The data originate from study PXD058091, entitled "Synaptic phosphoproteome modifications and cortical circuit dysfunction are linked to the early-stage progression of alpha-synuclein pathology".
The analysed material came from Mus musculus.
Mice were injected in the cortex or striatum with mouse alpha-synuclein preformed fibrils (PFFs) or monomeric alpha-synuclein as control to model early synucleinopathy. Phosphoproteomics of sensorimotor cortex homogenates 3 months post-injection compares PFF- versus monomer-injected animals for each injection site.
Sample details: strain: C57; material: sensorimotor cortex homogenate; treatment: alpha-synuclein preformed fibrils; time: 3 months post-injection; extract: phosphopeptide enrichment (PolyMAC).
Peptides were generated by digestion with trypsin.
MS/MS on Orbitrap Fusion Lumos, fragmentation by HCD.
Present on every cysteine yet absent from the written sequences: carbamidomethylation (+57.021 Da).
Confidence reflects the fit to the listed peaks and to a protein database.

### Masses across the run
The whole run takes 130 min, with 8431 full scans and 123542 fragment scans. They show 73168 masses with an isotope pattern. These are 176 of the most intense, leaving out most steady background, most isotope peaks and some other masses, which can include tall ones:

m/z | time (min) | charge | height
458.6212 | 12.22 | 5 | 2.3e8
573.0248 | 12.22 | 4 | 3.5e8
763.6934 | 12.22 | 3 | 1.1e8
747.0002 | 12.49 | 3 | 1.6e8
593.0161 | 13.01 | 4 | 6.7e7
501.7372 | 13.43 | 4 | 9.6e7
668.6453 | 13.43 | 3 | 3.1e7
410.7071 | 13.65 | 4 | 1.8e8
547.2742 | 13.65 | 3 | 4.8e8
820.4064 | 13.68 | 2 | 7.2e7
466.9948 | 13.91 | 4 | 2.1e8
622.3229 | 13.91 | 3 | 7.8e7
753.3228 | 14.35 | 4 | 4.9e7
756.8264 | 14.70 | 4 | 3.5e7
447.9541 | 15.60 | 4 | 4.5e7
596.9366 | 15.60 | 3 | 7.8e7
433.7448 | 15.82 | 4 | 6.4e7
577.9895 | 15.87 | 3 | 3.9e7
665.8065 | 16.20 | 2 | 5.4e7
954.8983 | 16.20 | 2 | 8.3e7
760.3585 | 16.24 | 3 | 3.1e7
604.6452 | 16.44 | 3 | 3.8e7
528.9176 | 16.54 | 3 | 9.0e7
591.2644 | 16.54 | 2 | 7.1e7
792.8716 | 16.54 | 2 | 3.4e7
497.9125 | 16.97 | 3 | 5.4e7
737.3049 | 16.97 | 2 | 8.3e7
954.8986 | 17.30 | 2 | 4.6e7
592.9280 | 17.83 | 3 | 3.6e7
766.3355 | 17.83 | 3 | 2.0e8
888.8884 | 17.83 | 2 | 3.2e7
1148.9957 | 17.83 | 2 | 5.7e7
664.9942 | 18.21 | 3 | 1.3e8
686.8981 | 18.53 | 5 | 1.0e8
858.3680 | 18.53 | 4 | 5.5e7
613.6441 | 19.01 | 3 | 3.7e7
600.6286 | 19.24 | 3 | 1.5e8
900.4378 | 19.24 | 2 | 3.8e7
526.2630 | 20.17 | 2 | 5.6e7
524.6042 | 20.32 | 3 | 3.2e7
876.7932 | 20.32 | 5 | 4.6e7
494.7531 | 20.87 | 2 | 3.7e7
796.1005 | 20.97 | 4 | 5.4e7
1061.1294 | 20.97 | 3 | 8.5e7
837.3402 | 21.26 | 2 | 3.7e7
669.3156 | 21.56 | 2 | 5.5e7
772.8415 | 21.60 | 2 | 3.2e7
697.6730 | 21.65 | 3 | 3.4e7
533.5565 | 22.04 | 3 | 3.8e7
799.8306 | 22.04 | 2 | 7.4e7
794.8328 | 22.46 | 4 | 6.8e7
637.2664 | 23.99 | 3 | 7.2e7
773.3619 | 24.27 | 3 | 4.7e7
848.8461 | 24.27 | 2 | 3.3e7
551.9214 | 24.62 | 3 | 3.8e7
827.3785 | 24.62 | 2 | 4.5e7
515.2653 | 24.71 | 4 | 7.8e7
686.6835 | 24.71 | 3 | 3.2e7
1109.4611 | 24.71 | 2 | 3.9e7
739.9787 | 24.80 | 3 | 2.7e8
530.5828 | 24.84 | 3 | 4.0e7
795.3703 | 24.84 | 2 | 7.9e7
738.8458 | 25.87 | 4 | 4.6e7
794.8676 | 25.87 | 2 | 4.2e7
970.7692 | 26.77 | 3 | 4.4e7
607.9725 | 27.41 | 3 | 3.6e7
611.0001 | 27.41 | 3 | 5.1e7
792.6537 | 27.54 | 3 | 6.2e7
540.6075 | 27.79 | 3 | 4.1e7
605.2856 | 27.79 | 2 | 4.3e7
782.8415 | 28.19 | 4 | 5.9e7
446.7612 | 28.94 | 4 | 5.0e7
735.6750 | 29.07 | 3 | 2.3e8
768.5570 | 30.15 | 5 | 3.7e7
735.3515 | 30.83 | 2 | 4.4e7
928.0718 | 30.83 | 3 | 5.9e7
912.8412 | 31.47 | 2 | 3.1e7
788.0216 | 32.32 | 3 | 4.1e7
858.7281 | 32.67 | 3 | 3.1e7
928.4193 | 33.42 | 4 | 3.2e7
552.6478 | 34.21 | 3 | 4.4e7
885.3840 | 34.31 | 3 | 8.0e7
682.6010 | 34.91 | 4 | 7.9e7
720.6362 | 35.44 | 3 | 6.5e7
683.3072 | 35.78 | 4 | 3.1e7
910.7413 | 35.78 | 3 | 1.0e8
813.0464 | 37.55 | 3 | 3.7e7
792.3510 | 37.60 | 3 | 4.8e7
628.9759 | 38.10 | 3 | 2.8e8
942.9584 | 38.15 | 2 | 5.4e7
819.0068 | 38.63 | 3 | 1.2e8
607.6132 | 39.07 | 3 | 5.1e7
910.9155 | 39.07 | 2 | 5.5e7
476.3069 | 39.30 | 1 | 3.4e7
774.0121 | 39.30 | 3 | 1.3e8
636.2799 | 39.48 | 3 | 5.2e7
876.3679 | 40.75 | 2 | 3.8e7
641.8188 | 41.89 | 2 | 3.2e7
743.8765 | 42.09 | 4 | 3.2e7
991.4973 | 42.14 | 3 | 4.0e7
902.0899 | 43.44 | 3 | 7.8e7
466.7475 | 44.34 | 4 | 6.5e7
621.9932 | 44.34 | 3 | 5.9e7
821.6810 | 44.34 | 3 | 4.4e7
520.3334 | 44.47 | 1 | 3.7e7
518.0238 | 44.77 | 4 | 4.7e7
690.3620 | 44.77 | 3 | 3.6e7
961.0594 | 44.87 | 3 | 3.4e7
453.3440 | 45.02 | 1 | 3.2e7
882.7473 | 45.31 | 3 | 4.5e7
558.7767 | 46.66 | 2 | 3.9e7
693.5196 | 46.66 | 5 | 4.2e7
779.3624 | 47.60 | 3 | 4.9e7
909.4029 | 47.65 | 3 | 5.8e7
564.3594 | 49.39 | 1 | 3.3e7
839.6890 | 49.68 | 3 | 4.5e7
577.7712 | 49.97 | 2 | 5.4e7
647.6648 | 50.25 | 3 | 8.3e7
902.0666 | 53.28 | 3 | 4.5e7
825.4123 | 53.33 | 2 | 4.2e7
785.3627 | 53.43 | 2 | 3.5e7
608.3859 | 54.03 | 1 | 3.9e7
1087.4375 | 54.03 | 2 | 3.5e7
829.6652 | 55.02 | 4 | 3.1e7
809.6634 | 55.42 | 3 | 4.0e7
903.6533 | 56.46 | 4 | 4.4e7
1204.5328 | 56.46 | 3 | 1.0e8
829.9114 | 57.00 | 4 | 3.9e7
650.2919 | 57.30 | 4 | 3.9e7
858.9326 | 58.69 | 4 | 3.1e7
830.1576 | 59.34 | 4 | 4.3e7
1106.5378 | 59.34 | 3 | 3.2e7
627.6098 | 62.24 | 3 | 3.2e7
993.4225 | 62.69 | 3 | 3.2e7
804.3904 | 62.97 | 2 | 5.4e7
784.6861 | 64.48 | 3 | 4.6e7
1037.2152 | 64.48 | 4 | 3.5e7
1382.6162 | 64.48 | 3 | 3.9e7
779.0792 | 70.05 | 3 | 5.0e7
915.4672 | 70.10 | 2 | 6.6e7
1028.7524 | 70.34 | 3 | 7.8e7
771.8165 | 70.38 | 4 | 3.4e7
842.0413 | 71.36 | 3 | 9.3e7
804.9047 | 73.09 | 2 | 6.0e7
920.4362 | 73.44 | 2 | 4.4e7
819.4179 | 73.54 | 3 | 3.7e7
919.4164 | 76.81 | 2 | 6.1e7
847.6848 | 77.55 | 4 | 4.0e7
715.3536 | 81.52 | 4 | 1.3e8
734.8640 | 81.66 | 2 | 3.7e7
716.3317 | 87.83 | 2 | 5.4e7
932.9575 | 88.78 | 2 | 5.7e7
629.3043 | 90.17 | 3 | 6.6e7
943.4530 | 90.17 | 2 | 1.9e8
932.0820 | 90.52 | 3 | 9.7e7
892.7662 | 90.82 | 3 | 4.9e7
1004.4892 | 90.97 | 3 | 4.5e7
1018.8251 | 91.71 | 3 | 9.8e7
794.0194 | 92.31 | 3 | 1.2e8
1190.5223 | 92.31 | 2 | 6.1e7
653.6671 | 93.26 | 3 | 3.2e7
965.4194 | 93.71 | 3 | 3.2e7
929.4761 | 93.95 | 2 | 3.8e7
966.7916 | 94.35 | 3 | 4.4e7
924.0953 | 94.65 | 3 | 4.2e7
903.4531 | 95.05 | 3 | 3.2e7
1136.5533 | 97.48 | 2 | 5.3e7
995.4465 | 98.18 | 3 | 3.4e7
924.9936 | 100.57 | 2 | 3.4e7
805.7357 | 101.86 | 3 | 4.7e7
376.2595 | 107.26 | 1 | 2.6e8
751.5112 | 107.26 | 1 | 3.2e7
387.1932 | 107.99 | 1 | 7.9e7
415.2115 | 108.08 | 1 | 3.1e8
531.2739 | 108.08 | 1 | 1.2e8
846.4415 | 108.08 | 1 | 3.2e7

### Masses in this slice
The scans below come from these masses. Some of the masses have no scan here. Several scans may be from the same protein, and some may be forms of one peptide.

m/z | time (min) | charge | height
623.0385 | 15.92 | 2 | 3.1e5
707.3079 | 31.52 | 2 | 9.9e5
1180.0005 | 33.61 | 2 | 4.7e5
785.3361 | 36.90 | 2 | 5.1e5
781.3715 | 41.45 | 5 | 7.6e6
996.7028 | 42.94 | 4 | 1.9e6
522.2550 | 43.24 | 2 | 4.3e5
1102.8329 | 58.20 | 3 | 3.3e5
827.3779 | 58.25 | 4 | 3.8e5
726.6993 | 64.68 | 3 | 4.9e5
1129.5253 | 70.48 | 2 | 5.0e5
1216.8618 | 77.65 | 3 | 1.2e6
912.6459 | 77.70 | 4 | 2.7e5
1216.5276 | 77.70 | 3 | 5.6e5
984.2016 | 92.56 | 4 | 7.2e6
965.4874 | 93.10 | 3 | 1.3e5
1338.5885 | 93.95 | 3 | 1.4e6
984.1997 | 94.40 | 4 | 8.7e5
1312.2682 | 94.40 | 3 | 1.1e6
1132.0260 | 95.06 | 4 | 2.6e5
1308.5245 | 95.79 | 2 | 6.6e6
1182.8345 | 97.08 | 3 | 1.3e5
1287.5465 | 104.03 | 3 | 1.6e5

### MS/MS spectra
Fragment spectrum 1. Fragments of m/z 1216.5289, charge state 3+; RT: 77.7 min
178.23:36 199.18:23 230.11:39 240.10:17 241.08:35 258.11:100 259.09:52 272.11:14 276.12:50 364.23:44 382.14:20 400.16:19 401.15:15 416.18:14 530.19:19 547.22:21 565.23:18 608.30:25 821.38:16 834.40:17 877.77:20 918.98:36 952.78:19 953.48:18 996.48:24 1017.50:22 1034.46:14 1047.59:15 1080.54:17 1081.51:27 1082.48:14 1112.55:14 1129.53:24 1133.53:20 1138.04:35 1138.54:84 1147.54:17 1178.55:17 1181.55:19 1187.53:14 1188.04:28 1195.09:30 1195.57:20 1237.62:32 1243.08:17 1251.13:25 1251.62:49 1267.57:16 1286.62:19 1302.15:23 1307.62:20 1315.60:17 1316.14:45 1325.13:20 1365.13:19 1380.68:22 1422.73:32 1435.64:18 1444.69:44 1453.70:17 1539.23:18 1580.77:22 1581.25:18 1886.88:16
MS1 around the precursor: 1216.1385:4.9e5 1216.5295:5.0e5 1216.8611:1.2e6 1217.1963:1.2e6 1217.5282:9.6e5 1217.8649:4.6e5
Interpreted peaks: 258.11 y2-H2O, 259.09 y2-NH3, 276.12 y2, 364.23 b3, 1422.73 b12, 608.30 b5, 199.18 a2, 1017.50 b17-H3PO4++, 547.22 y5-H2O, 382.14 int. HED, 565.23 y5, 1047.59 b9, 416.18 y4-H2O
Sequence: LIHEDGIIRPYDRQES[Phospho]EGS[Phospho]DLLEQEMGTQE (0.85)
Source protein: a variant or close relative of Intermembrane lipid transfer protein VPS13C (Vps13c, Q8BX70)

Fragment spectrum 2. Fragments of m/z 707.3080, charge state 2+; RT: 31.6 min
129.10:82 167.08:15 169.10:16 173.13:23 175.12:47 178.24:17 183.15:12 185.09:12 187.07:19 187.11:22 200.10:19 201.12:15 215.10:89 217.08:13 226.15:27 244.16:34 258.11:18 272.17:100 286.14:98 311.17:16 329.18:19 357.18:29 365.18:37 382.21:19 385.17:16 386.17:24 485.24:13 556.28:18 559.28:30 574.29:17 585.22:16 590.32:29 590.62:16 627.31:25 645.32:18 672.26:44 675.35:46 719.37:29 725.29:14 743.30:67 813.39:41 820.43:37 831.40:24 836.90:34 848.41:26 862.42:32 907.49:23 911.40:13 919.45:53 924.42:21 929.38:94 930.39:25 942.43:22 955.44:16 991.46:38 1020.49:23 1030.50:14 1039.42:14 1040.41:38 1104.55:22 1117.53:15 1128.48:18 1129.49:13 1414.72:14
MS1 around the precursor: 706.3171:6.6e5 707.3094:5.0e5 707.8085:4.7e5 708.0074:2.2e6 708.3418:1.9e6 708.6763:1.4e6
Interpreted peaks: 286.14 b3, 929.38 y8, 215.10 b2, 129.10 y1-H2O, 743.30 y7, 672.26 y6, 1040.41 y9-NH3, 244.16 y2, 357.18 b4, 226.15 y2-H2O, 831.40 y8-H3PO4, 187.11 a2, 329.18 a4, 258.11 int. DAA, 645.32 y7-H3PO4, 1128.48 y10, 574.29 y6-H3PO4, 1039.42 y9-H2O, 725.29 y7-H2O, 1030.50 y10-H3PO4, 485.24 b5
Sequence: VDAAQWASSSS[Phospho]PK (0.80); alternatively VDAAQWASSS[Phospho]SPK (0.10); alternatively VDAAQWASS[Phospho]SSPK (0.05)
The fragments leave the site open.
Source protein: Isoform 2 of Interactor protein for cytohesin exchange factors 1 (Ipcef1, Q5DU31-2)

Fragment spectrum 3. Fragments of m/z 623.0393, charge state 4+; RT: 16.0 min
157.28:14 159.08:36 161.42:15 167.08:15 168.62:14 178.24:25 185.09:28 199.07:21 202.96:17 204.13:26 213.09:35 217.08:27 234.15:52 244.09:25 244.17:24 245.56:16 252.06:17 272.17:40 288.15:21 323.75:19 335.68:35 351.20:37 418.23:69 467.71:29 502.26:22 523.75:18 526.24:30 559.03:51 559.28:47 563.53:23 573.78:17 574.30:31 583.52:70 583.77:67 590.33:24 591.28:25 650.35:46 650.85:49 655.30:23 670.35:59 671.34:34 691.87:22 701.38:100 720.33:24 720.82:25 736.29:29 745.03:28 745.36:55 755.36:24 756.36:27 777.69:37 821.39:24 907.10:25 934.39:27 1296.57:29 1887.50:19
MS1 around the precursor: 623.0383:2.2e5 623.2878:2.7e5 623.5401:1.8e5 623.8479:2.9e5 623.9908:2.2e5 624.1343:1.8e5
Interpreted peaks: 701.38 y7, 583.52 y22++++, 418.23 y4, 583.77 y22++++ isotope, 745.36 y21+++, 234.15 y2, 650.85 y13++ isotope, 650.35 y13++, 351.20 y7++, 777.69 y22+++, 159.08 b2, 934.39 b18-H2O++, 691.87 y14-H3PO4++
Sequence: ASPDQNASTHT[Phospho]PQSSAKPSVPSSK (0.70); alternatively ASPDQNAS[Phospho]THTPQSSAKPSVPSSK (0.10); alternatively ASPDQNAST[Phospho]HTPQSSAKPSVPSSK (0.05)
The fragments leave the site open.
Source protein: Clathrin interactor 1 (Clint1, Q99KN9)

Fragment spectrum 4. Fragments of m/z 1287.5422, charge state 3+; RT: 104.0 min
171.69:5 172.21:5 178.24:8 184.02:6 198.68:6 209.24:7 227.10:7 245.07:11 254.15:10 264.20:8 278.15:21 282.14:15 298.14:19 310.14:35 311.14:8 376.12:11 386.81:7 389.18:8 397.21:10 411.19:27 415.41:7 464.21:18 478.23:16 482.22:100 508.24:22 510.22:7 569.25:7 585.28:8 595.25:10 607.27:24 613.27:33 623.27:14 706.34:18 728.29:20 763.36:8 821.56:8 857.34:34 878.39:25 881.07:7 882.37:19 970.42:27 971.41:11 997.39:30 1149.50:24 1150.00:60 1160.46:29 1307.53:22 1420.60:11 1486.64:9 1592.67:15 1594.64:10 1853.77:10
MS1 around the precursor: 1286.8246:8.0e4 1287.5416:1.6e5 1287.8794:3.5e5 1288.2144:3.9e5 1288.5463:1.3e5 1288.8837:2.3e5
Interpreted peaks: 482.22 b5, 1150.00 y20++ isotope, 310.14 int. PPD, 857.34 b8, 613.27 b6, 997.39 y8, 1160.46 y9, 970.42 b9, 411.19 b4, 607.27 int. PPDPAE, 1149.50 y20++, 1307.53 y10, 508.24 y4, 278.15 y2, 728.29 b7, 882.37 y7, 298.14 int. PAE, 464.21 b5-H2O, 478.23 int. PPDPA, 1592.67 y13, 282.14 b3, 623.27 y5, 376.12 int. MDE, 245.07 int. DE, 1420.60 y11, 595.25 b6-H2O, 254.15 a3, 397.21 int. PAEV, 311.14 int. FY, 389.18 y3-H2O, 569.25 int. PAEVGD, 510.22 int. PDPAE, 227.10 int. PE
Sequence: [Gln->pyro-Glu]-QGLEAMDEILSS[Phospho]PEPPDPAEVGDLFYDCVDTEMK (0.80); alternatively [Gln->pyro-Glu]-QGLEAMDEILS[Phospho]SPEPPDPAEVGDLFYDCVDTEMK (0.20)
The fragments leave the site open.
Source protein: Secernin-1 (Scrn1, Q9CZC8)

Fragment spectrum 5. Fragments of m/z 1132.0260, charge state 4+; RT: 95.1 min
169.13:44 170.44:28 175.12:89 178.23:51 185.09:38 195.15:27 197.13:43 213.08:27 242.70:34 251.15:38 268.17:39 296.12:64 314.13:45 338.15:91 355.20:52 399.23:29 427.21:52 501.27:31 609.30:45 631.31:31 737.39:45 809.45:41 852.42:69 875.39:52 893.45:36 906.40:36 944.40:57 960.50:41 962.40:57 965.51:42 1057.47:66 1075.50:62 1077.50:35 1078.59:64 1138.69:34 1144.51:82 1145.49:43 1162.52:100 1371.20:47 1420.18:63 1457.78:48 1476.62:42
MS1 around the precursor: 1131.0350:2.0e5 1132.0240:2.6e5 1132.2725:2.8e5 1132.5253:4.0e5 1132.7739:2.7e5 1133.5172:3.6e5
Interpreted peaks: 1162.52 b10, 338.15 b3, 175.12 y1, 1144.51 b10-H2O, 852.42 y7, 1057.47 b9-H2O, 1078.59 y9, 296.12 int. PSE-H2O, 1075.50 b9, 944.40 b8-H2O, 962.40 b8, 355.20 int. PVAS, 737.39 y6, 314.13 int. PSE, 609.30 y5, 169.13 int. PV-CO, 197.13 int. PV, 965.51 y8, 268.17 int. PVA, 185.09 int. SP, 251.15 int. HI
Sequence: AEHICTYSLSPSELPVASVEKDS[Phospho]PES[Phospho]PFEVIIDKATFDR with an M+1 precursor (0.35); alternatively AEHICTYSLSPS[Phospho]ELPVASVEKDSPES[Phospho]PFEVIIDKATFDR with an M+1 precursor (0.15); alternatively AEHICTYSLSPSELPVAS[Phospho]VEKDSPES[Phospho]PFEVIIDKATFDR with an M+1 precursor (0.15); alternatively AEHICTYSLSPS[Phospho]ELPVASVEKDS[Phospho]PESPFEVIIDKATFDR with an M+1 precursor (0.10)
The fragments leave the site open.
Source protein: Reticulon-3 (Rtn3, Q9ES97), if the peptide is right

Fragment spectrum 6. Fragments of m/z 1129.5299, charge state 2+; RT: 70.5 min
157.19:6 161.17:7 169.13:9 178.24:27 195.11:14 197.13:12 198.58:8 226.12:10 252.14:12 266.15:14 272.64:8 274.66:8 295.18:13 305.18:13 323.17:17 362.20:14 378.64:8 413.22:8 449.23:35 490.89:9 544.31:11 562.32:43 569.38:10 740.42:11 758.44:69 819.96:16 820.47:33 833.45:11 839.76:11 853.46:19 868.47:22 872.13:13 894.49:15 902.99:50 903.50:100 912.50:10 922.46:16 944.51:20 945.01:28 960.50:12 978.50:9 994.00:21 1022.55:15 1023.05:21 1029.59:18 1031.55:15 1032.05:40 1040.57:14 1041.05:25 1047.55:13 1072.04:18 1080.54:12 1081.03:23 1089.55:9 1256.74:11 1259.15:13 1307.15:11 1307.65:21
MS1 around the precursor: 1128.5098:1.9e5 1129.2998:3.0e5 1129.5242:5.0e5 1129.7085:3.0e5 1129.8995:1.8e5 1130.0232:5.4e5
Interpreted peaks: 903.50 y18-H3PO4++ isotope, 758.44 y8, 902.99 y18-H3PO4++, 562.32 y6, 449.23 y5, 1081.03 precursor-H3PO4++ isotope, 994.00 y19-NH3++, 1029.59 y11, 819.96 y16++, 362.20 y4, 305.18 y3, 1080.54 precursor-H3PO4++, 1256.74 y13, 740.42 y8-H2O, 544.31 y6-H2O
Sequence: S[Phospho]STPS[Phospho]PERQVASIPVLSGGTK (0.55); alternatively SST[Phospho]PS[Phospho]PERQVASIPVLSGGTK (0.20); alternatively SS[Phospho]TPS[Phospho]PERQVASIPVLSGGTK (0.10)
The fragments leave the site open.
Source protein: Intermembrane lipid transfer protein VPS13C (Vps13c, Q8BX70)

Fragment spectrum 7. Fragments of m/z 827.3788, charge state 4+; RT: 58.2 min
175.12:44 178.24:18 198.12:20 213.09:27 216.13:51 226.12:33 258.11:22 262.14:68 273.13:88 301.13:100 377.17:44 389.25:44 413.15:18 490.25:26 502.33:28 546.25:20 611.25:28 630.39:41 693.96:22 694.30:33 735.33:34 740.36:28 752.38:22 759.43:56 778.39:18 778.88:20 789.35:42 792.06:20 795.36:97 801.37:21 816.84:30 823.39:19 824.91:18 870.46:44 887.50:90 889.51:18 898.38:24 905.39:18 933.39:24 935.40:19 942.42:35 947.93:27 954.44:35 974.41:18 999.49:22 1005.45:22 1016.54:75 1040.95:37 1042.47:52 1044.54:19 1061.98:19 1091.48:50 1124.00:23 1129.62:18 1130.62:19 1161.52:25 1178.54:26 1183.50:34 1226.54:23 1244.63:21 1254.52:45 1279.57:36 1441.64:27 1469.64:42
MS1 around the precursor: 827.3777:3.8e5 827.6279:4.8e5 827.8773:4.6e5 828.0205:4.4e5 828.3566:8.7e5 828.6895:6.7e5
Interpreted peaks: 887.50 y7, 1016.54 y8, 759.43 y6, 216.13 b2, 389.25 y3, 870.46 y7-NH3, 175.12 y1, 1469.64 b14, 630.39 y5, 735.33 b14++, 226.12 int. GAP, 502.33 y4, 198.12 b2-H2O, 1130.62 y9 isotope, 1129.62 y9
Sequence: SKYSEDSRETTGGAPTMS[Phospho]PDLEQEQLTIR (0.75); alternatively SKYSEDSRETTGGAPT[Phospho]MSPDLEQEQLTIR (0.10)
The fragments leave the site open.
Source protein: Reticulon-3 (Rtn3, Q9ES97)

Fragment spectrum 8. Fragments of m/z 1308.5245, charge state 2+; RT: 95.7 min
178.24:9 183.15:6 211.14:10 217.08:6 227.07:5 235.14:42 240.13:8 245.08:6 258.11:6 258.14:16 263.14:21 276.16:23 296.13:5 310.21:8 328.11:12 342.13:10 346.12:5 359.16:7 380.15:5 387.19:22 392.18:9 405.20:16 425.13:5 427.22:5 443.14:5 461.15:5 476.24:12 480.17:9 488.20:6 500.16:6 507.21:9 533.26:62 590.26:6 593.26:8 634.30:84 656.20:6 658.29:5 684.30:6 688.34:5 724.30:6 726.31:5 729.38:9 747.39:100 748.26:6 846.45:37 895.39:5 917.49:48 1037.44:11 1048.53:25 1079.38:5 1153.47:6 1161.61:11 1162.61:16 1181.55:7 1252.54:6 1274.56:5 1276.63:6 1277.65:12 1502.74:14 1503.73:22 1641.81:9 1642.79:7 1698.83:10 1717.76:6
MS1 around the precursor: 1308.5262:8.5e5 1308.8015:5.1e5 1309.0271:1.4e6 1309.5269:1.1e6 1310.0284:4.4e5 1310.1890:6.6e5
Interpreted peaks: 747.39 y7, 634.30 y6, 533.26 y5, 917.49 y9, 235.14 a2, 846.45 y8, 1048.53 y10, 276.16 y2, 387.19 y3-H2O, 263.14 b2, 258.14 y2-H2O, 405.20 y3, 1502.74 y14, 476.24 y4, 328.11 int. EDT-H2O, 1161.61 y11, 342.13 int. PED, 729.38 y7-H2O, 507.21 b4, 392.18 b3, 359.16 int. TGAE, 217.08 int. DT, 245.08 int. ED, 1276.63 y12, 258.11 int. GAE, 346.12 int. EDT, 227.07 int. ED-H2O, 461.15 int. EDTD
Sequence: YVEDTDGS[Phospho]S[Phospho]PEDLMAVLTGAEEK (0.65); alternatively YVEDT[Phospho]DGSS[Phospho]PEDLMAVLTGAEEK (0.25); alternatively YVEDT[Phospho]DGS[Phospho]SPEDLMAVLTGAEEK (0.05)
The fragments leave the site open.
Source protein: Reticulon-3 (Rtn3, Q9ES97)

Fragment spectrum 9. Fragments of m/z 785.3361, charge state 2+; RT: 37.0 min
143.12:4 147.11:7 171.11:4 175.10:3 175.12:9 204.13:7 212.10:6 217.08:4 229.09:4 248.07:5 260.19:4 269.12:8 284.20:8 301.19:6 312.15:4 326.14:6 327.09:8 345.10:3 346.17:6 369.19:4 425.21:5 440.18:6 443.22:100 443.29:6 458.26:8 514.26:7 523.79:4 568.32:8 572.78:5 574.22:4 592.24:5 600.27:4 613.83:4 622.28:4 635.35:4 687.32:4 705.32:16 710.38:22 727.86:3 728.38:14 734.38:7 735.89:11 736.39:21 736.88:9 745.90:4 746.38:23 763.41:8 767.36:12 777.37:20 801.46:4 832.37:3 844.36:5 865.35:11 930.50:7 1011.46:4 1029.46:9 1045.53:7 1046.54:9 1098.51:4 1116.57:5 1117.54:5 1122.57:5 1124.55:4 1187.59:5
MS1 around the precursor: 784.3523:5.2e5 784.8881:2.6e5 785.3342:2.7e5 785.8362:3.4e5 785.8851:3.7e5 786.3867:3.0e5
Interpreted peaks: 443.22 y6, 705.32 b6, 767.36 y10-H3PO4, 865.35 y10, 1029.46 b10-H3PO4, 269.12 int. PGGG, 458.26 int. KSEL, 514.26 y7, 326.14 int. PGGGG, 212.10 int. PGG, 346.17 y5, 248.07 b2, 592.24 b5, 687.32 b6-H2O, 574.22 b5-H2O, 229.09 int. GGGG, 175.10 y2
Sequence: SCKSELPSS[Phospho]APGGGGV (0.45); alternatively SCKSELPS[Phospho]SAPGGGGV (0.45)
The fragments leave the site open.
Source protein: FXYD domain-containing ion transport regulator 7 (Fxyd7, P59648)

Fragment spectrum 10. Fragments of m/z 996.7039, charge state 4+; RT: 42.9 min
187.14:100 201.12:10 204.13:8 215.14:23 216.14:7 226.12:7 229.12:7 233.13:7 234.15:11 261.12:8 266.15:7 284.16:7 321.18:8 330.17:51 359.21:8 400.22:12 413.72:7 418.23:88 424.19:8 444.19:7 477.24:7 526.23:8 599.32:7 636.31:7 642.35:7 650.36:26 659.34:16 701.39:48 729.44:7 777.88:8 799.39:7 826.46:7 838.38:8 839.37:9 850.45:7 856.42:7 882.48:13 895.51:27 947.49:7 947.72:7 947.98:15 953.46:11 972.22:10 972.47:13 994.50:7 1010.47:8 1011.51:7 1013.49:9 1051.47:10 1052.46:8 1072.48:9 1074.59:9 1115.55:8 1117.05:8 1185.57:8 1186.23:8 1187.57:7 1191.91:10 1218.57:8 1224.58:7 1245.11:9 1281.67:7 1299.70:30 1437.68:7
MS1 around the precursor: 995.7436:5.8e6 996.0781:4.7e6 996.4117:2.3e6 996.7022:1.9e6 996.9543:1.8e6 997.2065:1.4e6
Interpreted peaks: 187.14 a2, 418.23 y4, 330.17 b3, 701.39 y7, 1299.70 y13, 650.36 y13++, 215.14 b2, 400.22 y4-H2O, 234.15 y2, 1051.47 y20-NH3++, 201.12 int. ID-CO, 1074.59 y11, 1218.57 y35+++, 1117.05 y22-H3PO4++, 777.88 b16-H3PO4++, 321.18 y3, 266.15 int. PSV-H2O, 850.45 b9, 216.14 y2-H2O, 229.12 int. ID, 1281.67 y13-H2O, 599.32 int. PQSSAK, 284.16 int. PSV, 642.35 b7, 226.12 int. PQ
Sequence: TIDLGAAAHYTGDKAS[Phospho]PDQNASTHT[Phospho]PQSSAKPSVPSSK with an M+1 precursor (0.30); alternatively TIDLGAAAHYTGDKAS[Phospho]PDQNAS[Phospho]THTPQSSAKPSVPSSK with an M+1 precursor (0.25); alternatively TIDLGAAAHYTGDKAS[Phospho]PDQNAST[Phospho]HTPQSSAKPSVPSSK with an M+1 precursor (0.15); alternatively TIDLGAAAHYT[Phospho]GDKASPDQNASTHT[Phospho]PQSSAKPSVPSSK with an M+1 precursor (0.05)
The fragments leave the site open.
Source protein: Clathrin interactor 1 (Clint1, Q99KN9), if the peptide is right

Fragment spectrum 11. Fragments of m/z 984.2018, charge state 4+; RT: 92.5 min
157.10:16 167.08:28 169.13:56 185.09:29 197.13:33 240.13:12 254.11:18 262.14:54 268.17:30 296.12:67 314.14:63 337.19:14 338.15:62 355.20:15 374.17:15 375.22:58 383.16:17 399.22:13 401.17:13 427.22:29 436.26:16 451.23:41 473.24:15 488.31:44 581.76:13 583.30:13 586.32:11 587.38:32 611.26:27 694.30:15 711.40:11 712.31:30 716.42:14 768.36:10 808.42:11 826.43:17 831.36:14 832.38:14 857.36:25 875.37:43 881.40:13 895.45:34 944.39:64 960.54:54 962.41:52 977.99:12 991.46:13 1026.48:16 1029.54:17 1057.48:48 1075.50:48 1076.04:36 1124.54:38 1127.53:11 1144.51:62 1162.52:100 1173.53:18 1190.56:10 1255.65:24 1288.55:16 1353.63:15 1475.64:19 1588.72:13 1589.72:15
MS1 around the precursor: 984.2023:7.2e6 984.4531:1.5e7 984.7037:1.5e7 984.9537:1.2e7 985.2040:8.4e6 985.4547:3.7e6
Interpreted peaks: 1162.52 b10, 296.12 int. PSE-H2O, 944.39 b8-H2O, 314.14 int. PSE, 1144.51 b10-H2O, 338.15 b3, 375.22 y3, 169.13 int. PV-CO, 960.54 y8, 262.14 y2, 962.41 b8, 1057.48 b9-H2O, 488.31 y4, 875.37 b7, 451.23 b4, 1124.54 y20-H3PO4++, 197.13 int. PV, 587.38 y5, 712.31 b6, 268.17 int. PVA, 427.22 int. PSEL, 185.09 int. SP, 167.08 int. SP-H2O, 611.26 b5, 857.36 b7-H2O, 1255.65 y11-H3PO4, 1475.64 b13, 1173.53 y20++, 157.10 int. SP-CO, 1026.48 y18-H3PO4++, 473.24 int. PFEV, 694.30 b6-H2O, 374.17 int. PFE, 355.20 int. PVAS, 1589.72 b14 isotope, 1353.63 y11, 716.42 y6, 581.76 b10++, 401.17 int. SPSE, 1588.72 b14, 991.46 y26+++, 1127.53 y9, 586.32 int. PFEVI
Sequence: AEHICTYSLSPSELPVASVEKDS[Phospho]PES[Phospho]PFEVIIDK (0.70); alternatively AEHICTYSLSPSELPVAS[Phospho]VEKDSPES[Phospho]PFEVIIDK (0.25)
The fragments leave the site open.
Source protein: Reticulon-3 (Rtn3, Q9ES97)

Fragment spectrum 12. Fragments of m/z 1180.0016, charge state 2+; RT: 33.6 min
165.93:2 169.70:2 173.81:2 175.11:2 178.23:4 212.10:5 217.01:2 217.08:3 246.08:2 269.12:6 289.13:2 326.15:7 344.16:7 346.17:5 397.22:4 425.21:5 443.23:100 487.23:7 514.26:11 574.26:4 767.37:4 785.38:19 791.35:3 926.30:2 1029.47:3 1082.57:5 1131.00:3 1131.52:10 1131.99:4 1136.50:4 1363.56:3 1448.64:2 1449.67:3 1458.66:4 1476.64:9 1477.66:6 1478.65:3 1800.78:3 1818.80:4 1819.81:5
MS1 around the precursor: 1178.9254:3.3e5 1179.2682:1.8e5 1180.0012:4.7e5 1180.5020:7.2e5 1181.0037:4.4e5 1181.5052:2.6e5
Interpreted peaks: 443.23 y6, 785.38 y10, 514.26 y7, 1476.64 b13-H3PO4, 326.15 int. PGGGG, 487.23 int. PTCK, 269.12 int. PGGG, 212.10 int. PGG, 1819.81 b17-H3PO4 isotope, 346.17 y5, 767.37 y10-H2O, 574.26 int. PTCKS, 1136.50 y22++, 1818.80 b17-H3PO4, 1131.00 precursor-H3PO4++, 1363.56 b12-H3PO4, 217.08 b2, 289.13 int. CK, 175.11 y2
Sequence: SESPTCKSCKS[Phospho]ELPSSAPGGGGV (0.35); alternatively SES[Phospho]PTCKSCKSELPSSAPGGGGV (0.25); alternatively SESPTCKS[Phospho]CKSELPSSAPGGGGV (0.15)
The fragments leave the site open.
Source protein: FXYD domain-containing ion transport regulator 7 (Fxyd7, P59648), if the peptide is right

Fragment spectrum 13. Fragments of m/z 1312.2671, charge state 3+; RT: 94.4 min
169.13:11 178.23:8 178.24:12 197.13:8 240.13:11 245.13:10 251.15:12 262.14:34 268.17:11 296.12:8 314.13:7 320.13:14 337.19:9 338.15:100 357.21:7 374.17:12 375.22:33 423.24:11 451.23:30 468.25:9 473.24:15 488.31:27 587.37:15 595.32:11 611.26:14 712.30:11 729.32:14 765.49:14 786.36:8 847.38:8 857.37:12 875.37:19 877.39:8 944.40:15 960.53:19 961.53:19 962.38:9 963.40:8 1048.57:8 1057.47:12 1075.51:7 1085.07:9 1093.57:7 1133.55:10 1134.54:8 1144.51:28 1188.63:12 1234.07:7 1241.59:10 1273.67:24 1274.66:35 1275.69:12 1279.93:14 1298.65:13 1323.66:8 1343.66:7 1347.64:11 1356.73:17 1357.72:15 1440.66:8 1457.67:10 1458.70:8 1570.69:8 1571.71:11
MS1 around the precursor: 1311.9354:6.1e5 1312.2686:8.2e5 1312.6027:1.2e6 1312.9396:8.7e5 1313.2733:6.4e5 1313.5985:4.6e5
Interpreted peaks: 338.15 b3, 262.14 y2, 375.22 y3, 451.23 b4, 1144.51 b10-H3PO4, 488.31 y4, 1273.67 y11, 875.37 b7, 961.53 y8 isotope, 960.53 y8, 587.37 y5, 473.24 int. PFEV, 944.40 b8-H2O, 729.32 b13-H3PO4++, 320.13 b3-H2O, 611.26 b5, 374.17 int. PFE, 857.37 b7-H2O, 251.15 int. HI, 1057.47 b9-H2O, 268.17 int. PVA, 169.13 int. PV-CO, 423.24 y7-H2O++, 712.30 b6, 1133.55 y20++, 245.13 int. PF, 296.12 int. PSE-H2O, 1440.66 y12, 197.13 int. PV, 847.38 a7, 314.13 int. PSE, 357.21 y3-H2O
Sequence: AEHICTYSLS[Phospho]PSELPVASVEKDS[Phospho]PESPFEVIIDK with an M+1 precursor (0.45); alternatively AEHICTYS[Phospho]LSPSELPVASVEKDS[Phospho]PESPFEVIIDK with an M+1 precursor (0.25); alternatively AEHICTYSLSPS[Phospho]ELPVASVEKDS[Phospho]PESPFEVIIDK with an M+1 precursor (0.05)
The fragments leave the site open.
Source protein: Reticulon-3 (Rtn3, Q9ES97), if the peptide is right

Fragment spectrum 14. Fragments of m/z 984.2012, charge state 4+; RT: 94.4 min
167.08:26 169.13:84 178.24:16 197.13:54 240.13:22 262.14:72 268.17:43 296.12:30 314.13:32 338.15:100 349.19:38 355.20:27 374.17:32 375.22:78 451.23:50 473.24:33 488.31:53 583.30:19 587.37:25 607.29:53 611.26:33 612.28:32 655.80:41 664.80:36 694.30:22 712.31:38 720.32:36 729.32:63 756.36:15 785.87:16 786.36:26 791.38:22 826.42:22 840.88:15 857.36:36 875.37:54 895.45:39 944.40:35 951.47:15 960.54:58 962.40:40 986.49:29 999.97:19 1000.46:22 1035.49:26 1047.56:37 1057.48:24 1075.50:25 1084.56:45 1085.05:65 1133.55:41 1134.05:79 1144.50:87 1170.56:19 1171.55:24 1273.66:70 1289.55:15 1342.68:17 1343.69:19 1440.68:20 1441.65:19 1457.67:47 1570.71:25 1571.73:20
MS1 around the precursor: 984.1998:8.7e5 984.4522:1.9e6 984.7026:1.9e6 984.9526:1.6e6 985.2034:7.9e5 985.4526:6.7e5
Interpreted peaks: 338.15 b3, 1144.50 b10-H3PO4, 169.13 int. PV-CO, 1134.05 y20++ isotope, 375.22 y3, 262.14 y2, 1273.66 y11, 1085.05 y20-H3PO4++ isotope, 729.32 b13-H3PO4++, 960.54 y8, 875.37 b7, 197.13 int. PV, 488.31 y4, 451.23 b4, 1084.56 y20-H3PO4++, 268.17 int. PVA, 1133.55 y20++, 962.40 b8, 712.31 b6, 1047.56 y9, 857.36 b7-H2O, 664.80 b12-H3PO4++, 944.40 b8-H2O, 473.24 int. PFEV, 611.26 b5, 374.17 int. PFE, 314.13 int. PSE, 296.12 int. PSE-H2O, 986.49 y18-H3PO4++, 355.20 int. PVAS, 1035.49 y18++, 587.37 y5, 1075.50 b9, 1570.71 b14-H3PO4, 1057.48 b9-H2O, 694.30 b6-H2O, 1440.68 y12, 999.97 y17++, 1343.69 y12-H3PO4 isotope, 1342.68 y12-H3PO4, 785.87 b14-H3PO4++
Sequence: AEHICTYSLS[Phospho]PSELPVASVEKDS[Phospho]PESPFEVIIDK (0.80); alternatively AEHICTYSLSPS[Phospho]ELPVASVEKDS[Phospho]PESPFEVIIDK (0.10); alternatively AEHICTYSLS[Phospho]PSELPVAS[Phospho]VEKDSPESPFEVIIDK (0.05)
The fragments leave the site open.
Source protein: Reticulon-3 (Rtn3, Q9ES97)

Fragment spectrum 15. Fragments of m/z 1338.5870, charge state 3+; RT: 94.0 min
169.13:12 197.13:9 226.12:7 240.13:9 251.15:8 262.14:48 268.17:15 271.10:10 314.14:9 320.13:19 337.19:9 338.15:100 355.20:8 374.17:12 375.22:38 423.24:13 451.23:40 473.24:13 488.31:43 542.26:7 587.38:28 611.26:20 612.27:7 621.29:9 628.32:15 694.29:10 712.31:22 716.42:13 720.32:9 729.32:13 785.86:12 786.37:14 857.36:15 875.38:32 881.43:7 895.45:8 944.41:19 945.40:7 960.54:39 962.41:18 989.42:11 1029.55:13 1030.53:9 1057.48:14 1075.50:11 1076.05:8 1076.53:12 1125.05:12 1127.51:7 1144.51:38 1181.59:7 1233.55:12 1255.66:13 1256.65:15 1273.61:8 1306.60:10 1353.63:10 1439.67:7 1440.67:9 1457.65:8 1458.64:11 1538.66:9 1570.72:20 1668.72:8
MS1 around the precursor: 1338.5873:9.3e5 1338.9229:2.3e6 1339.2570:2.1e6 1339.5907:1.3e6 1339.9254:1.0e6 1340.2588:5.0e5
Interpreted peaks: 338.15 b3, 262.14 y2, 488.31 y4, 451.23 b4, 960.54 y8, 375.22 y3, 1144.51 b10-H3PO4, 875.38 b7, 587.38 y5, 712.31 b6, 1570.72 b14-H3PO4, 611.26 b5, 320.13 b3-H2O, 944.41 b8-H2O, 962.41 b8, 857.36 b7-H2O, 268.17 int. PVA, 1057.48 b9-H2O, 786.37 b14-H3PO4++ isotope, 1255.66 y11-H3PO4, 716.42 y6, 1029.55 y9-H3PO4, 423.24 y7-H2O++, 473.24 int. PFEV, 729.32 b13-H3PO4++, 374.17 int. PFE, 169.13 int. PV-CO, 785.86 b14-H3PO4++, 1075.50 b9, 694.29 b6-H2O, 1353.63 y11, 1538.66 y13-NH3, 197.13 int. PV, 1440.67 y12, 621.29 b11-H3PO4++, 314.14 int. PSE, 1668.72 b14, 1457.65 b13-H3PO4, 251.15 int. HI, 226.12 b4++
Sequence: AEHICTYSLS[Phospho]PSELPVAS[Phospho]VEKDSPES[Phospho]PFEVIIDK (0.50); alternatively AEHICTYSLS[Phospho]PSELPVASVEKDS[Phospho]PES[Phospho]PFEVIIDK (0.40)
The fragments leave the site open.
Source protein: Reticulon-3 (Rtn3, Q9ES97)

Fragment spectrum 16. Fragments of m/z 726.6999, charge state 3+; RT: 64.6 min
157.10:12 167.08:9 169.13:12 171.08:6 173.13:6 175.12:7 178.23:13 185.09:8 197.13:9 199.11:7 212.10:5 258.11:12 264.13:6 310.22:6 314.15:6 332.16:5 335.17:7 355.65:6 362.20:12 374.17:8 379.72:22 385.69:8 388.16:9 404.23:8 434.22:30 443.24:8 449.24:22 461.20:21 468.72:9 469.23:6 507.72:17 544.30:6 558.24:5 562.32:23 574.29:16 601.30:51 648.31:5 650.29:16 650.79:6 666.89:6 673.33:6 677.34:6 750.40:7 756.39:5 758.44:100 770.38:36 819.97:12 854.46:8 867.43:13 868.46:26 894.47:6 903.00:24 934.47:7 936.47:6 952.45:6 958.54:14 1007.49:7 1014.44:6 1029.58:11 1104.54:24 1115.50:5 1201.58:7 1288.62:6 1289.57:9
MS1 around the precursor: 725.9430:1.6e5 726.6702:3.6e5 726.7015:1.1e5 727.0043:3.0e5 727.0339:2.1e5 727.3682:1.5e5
Interpreted peaks: 758.44 y8, 903.00 y18-H3PO4++, 562.32 y6, 449.24 y5, 379.72 y8++, 362.20 y4, 819.97 y16++, 258.11 b3-H2O, 1029.58 y11, 1007.49 b20-H2O++, 952.45 b9-H3PO4
Sequence: SSTPS[Phospho]PERQVASIPVLSGGTK (0.70); alternatively SST[Phospho]PSPERQVASIPVLSGGTK (0.10)
The fragments leave the site open.
Source protein: Intermembrane lipid transfer protein VPS13C (Vps13c, Q8BX70), if the peptide is right

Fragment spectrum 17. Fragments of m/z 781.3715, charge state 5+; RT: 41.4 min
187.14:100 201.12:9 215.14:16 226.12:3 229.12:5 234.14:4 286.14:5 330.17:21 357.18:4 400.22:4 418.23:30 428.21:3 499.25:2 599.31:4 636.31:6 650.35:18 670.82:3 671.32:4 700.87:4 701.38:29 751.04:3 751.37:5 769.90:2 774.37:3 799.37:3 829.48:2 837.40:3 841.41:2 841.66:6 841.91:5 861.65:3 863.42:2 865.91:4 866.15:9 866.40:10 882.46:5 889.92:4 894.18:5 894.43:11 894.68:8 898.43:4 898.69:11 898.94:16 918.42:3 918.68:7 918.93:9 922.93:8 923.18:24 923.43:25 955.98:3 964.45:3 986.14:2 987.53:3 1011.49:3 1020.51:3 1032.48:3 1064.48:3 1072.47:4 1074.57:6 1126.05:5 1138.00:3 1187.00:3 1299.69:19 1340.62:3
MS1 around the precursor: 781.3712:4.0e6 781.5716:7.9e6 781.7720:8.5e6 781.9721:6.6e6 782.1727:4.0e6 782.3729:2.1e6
Interpreted peaks: 187.14 a2, 418.23 y4, 701.38 y7, 330.17 b3, 1299.69 y13, 650.35 y13++, 215.14 b2, 201.12 int. ID-CO, 1074.57 y11, 286.14 int. DLG, 751.37 y22+++ isotope, 229.12 int. ID, 1126.05 y22++, 400.22 y4-H2O, 234.14 y2, 700.87 y14++, 357.18 int. DLGA, 599.31 int. PQSSAK, 751.04 y22+++, 226.12 int. PQ, 1011.49 y20-NH3++, 955.98 y19++, 829.48 y8
Sequence: TIDLGAAAHYTGDKAS[Phospho]PDQNASTHTPQSSAKPSVPSSK (0.75); alternatively TIDLGAAAHY[Phospho]TGDKASPDQNASTHTPQSSAKPSVPSSK (0.05); alternatively TIDLGAAAHYT[Phospho]GDKASPDQNASTHTPQSSAKPSVPSSK (0.05)
The fragments leave the site open.
Source protein: Clathrin interactor 1 (Clint1, Q99KN9)

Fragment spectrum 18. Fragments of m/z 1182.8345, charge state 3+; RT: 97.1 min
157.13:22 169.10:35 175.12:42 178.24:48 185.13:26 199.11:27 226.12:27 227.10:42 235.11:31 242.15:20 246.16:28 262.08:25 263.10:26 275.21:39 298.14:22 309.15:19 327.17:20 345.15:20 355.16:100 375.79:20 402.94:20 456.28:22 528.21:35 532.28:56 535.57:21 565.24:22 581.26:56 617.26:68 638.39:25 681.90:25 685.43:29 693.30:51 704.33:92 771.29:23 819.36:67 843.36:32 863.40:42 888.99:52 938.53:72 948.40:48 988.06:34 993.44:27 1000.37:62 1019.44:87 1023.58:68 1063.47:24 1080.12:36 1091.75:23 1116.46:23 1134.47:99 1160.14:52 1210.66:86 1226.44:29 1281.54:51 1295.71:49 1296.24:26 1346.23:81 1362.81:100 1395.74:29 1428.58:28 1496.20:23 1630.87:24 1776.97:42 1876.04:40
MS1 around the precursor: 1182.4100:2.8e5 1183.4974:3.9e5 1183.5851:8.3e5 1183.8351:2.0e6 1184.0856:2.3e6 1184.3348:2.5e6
Interpreted peaks: 1134.47 y11, 704.33 y7, 1019.44 y10, 819.36 y8, 532.28 y5, 1281.54 y12, 948.40 y9, 175.12 y1, 1226.44 y22-H2O++, 246.16 y2, 185.13 b2, 638.39 b7-H3PO4, 1116.46 y11-H2O, 157.13 a2, 456.28 b5
Sequence: ALLGTS[Phospho]LLLDGVES[Phospho]ESDEEFFDAEDGDSQAAR (0.40); alternatively ALLGTS[Phospho]LLLDGVESES[Phospho]DEEFFDAEDGDSQAAR (0.35); alternatively ALLGTSLLLDGVES[Phospho]ES[Phospho]DEEFFDAEDGDSQAAR (0.05)
The fragments leave the site open.
Source protein: Intermembrane lipid transfer protein VPS13C (Vps13c, Q8BX70)

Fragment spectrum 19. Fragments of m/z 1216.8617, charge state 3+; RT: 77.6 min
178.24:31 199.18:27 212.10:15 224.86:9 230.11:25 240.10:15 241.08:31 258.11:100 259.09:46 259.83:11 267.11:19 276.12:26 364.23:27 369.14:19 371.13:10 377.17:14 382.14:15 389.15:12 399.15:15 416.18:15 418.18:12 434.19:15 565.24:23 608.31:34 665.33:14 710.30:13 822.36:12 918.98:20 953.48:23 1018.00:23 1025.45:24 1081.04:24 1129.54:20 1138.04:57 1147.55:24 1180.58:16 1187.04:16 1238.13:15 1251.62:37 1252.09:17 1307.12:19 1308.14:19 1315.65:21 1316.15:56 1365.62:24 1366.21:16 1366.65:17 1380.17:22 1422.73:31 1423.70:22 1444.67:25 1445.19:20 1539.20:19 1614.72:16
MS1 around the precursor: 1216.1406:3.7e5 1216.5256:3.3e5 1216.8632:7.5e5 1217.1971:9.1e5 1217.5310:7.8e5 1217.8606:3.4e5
Interpreted peaks: 258.11 y2-H2O, 259.09 y2-NH3, 608.31 b5, 1422.73 b12, 364.23 b3, 199.18 a2, 276.12 y2, 565.24 y5, 1187.04 b20-H3PO4++, 434.19 y4, 382.14 int. HED, 416.18 y4-H2O, 665.33 b6, 377.17 y3, 389.15 int. QEM, 418.18 int. MGTQ
Sequence: LIHEDGIIRPYDRQES[Phospho]EGS[Phospho]DLLEQEMGTQE with an M+1 precursor (0.50); alternatively LIHEDGIIRPY[Phospho]DRQES[Phospho]EGSDLLEQEMGTQE with an M+1 precursor (0.15); alternatively LIHEDGIIRPY[Phospho]DRQESEGS[Phospho]DLLEQEMGTQE with an M+1 precursor (0.15); alternatively LIHEDGIIRPYDRQ[Deamidated]ES[Phospho]EGS[Phospho]DLLEQEMGTQE (0.10)
Source protein: a variant or close relative of Intermembrane lipid transfer protein VPS13C (Vps13c, Q8BX70)

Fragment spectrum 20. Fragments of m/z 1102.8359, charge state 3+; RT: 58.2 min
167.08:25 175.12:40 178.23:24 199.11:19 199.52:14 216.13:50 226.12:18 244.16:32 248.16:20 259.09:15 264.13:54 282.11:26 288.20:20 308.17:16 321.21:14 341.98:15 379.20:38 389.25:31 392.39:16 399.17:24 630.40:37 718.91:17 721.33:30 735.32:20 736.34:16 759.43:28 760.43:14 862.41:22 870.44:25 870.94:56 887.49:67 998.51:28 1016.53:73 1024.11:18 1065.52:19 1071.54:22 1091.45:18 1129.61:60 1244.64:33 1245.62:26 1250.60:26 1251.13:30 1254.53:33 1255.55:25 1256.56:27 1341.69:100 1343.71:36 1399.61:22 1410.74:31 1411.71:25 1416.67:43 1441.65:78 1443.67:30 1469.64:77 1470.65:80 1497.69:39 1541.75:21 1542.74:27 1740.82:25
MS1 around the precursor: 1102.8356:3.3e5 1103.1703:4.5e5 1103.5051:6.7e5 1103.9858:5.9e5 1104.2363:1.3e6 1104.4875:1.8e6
Interpreted peaks: 1341.69 y11, 1470.65 b14 isotope, 1441.65 a14, 1469.64 b14, 1016.53 y8, 887.49 y7, 1129.61 y9, 216.13 b2, 175.12 y1, 379.20 b3, 630.40 y5, 1244.64 y10, 1410.74 y12-H3PO4, 389.25 y3, 759.43 y6, 998.51 y8-H2O, 870.44 y15-H3PO4++, 399.17 b7++, 1541.75 y13-H3PO4, 288.20 y2, 735.32 b14++, 199.11 b2-NH3, 226.12 int. GAP
Sequence: SKYSEDSRETTGGAPTMS[Phospho]PDLEQEQLTIR (0.98)
Source protein: Reticulon-3 (Rtn3, Q9ES97)

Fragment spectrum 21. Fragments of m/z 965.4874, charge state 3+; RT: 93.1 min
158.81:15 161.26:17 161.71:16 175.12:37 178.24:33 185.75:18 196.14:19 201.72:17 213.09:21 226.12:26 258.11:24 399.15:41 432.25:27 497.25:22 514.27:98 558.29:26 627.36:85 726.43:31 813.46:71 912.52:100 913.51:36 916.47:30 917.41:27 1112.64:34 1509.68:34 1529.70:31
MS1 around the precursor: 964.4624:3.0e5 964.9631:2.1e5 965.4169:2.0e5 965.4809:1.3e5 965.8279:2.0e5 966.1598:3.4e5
Interpreted peaks: 912.52 y8, 514.27 y4, 627.36 y5, 813.46 y7, 175.12 y1, 1509.68 b14, 1112.64 y10, 726.43 y6, 558.29 b6, 226.12 b2-H2O, 497.25 y4-NH3
Sequence: DKASGVCIDSESFLTTASIVSVLPQNR (0.90)
Source protein: Secernin-1 (Scrn1, Q9CZC8)

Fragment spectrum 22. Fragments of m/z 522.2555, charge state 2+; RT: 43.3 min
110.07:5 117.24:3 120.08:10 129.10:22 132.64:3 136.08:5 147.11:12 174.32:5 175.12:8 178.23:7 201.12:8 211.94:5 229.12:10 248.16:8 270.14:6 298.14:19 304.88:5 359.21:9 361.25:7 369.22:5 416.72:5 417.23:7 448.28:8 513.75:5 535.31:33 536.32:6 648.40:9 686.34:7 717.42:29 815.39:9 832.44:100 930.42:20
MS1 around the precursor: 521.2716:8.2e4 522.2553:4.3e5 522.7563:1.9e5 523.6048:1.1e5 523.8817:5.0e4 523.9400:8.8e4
Interpreted peaks: 832.44 y8-H3PO4, 535.31 y5, 717.42 y7-H3PO4, 129.10 y1-H2O, 930.42 y8, 298.14 b3-H3PO4, 147.11 y1, 229.12 b2, 815.39 y7, 359.21 y7-H3PO4++, 648.40 y6, 248.16 y2, 448.28 y4, 201.12 a2, 361.25 y3, 416.72 y8-H3PO4++
Sequence: IDS[Phospho]ISSLTK (0.99)
Source protein: Reticulon-3 (Rtn3, Q9ES97)

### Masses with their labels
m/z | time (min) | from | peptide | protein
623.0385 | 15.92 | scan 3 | ASPDQNASTHT[Phospho]PQSSAKPSVPSSK (site uncertain) | Clint1
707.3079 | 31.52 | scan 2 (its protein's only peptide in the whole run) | VDAAQWASSSS[Phospho]PK (site uncertain) | Ipcef1 (rests on one peptide)
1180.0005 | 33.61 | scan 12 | SESPTCKSCKS[Phospho]ELPSSAPGGGGV (only a guess) | Fxyd7, if the peptide is right
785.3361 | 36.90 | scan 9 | SCKSELPSS[Phospho]APGGGGV (site uncertain) | Fxyd7
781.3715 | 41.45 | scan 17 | TIDLGAAAHYTGDKAS[Phospho]PDQNASTHTPQSSAKPSVPSSK (site uncertain) | Clint1
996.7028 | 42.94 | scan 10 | TIDLGAAAHYTGDKAS[Phospho]PDQNASTHT[Phospho]PQSSAKPSVPSSK with an M+1 precursor (only a guess) | Clint1, if the peptide is right
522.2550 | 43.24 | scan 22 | IDS[Phospho]ISSLTK | Rtn3
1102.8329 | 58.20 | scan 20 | SKYSEDSRETTGGAPTMS[Phospho]PDLEQEQLTIR | Rtn3
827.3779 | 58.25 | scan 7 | SKYSEDSRETTGGAPTMS[Phospho]PDLEQEQLTIR (site uncertain) | Rtn3
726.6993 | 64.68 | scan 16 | SSTPS[Phospho]PERQVASIPVLSGGTK (uncertain) | Vps13c, if the peptide is right
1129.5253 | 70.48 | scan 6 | S[Phospho]STPS[Phospho]PERQVASIPVLSGGTK (site uncertain) | Vps13c
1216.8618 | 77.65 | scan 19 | LIHEDGIIRPYDRQES[Phospho]EGS[Phospho]DLLEQEMGTQE with an M+1 precursor (modification uncertain) | a variant or close relative of Vps13c
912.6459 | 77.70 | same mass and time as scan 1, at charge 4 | LIHEDGIIRPYDRQES[Phospho]EGS[Phospho]DLLEQEMGTQE | a variant or close relative of Vps13c
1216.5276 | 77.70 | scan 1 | LIHEDGIIRPYDRQES[Phospho]EGS[Phospho]DLLEQEMGTQE | a variant or close relative of Vps13c
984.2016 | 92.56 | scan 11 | AEHICTYSLSPSELPVASVEKDS[Phospho]PES[Phospho]PFEVIIDK (site uncertain) | Rtn3
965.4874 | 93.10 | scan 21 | DKASGVCIDSESFLTTASIVSVLPQNR | Scrn1
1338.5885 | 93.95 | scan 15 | AEHICTYSLS[Phospho]PSELPVAS[Phospho]VEKDSPES[Phospho]PFEVIIDK (site uncertain) | Rtn3
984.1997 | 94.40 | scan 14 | AEHICTYSLS[Phospho]PSELPVASVEKDS[Phospho]PESPFEVIIDK (site uncertain) | Rtn3
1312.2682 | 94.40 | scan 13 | AEHICTYSLS[Phospho]PSELPVASVEKDS[Phospho]PESPFEVIIDK with an M+1 precursor (only a guess) | Rtn3, if the peptide is right
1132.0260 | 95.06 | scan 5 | AEHICTYSLSPSELPVASVEKDS[Phospho]PES[Phospho]PFEVIIDKATFDR with an M+1 precursor (only a guess) | Rtn3, if the peptide is right
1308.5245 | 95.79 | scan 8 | YVEDTDGS[Phospho]S[Phospho]PEDLMAVLTGAEEK (site uncertain) | Rtn3
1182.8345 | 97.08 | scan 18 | ALLGTS[Phospho]LLLDGVES[Phospho]ESDEEFFDAEDGDSQAAR (site uncertain) | Vps13c
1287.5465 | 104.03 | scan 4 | [Gln->pyro-Glu]-QGLEAMDEILSS[Phospho]PEPPDPAEVGDLFYDCVDTEMK (site uncertain) | Scrn1

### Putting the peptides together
- Scans 1, 6, 18 and 19: 3 peptides of Intermembrane lipid transfer protein VPS13C (Vps13c, Q8BX70) or of its close relatives. Scan 16 may belong here too.
- Scans 3 and 17: 2 peptides of Clathrin interactor 1 (Clint1, Q99KN9). These scans cover residues 292-329 of its 631 residues. Scan 10 may belong here too.
- Scans 4 and 21: 2 peptides of Secernin-1 (Scrn1, Q9CZC8). These scans cover residues 260-286 and 378-411 of its 414 residues.
- Scans 7, 8, 11, 14, 15, 20 and 22: 4 peptides of Reticulon-3 (Rtn3, Q9ES97). These scans cover residues 208-241, 589-611, 656-684 and 750-758 of its 964 residues. Scans 5 and 13 may belong here too.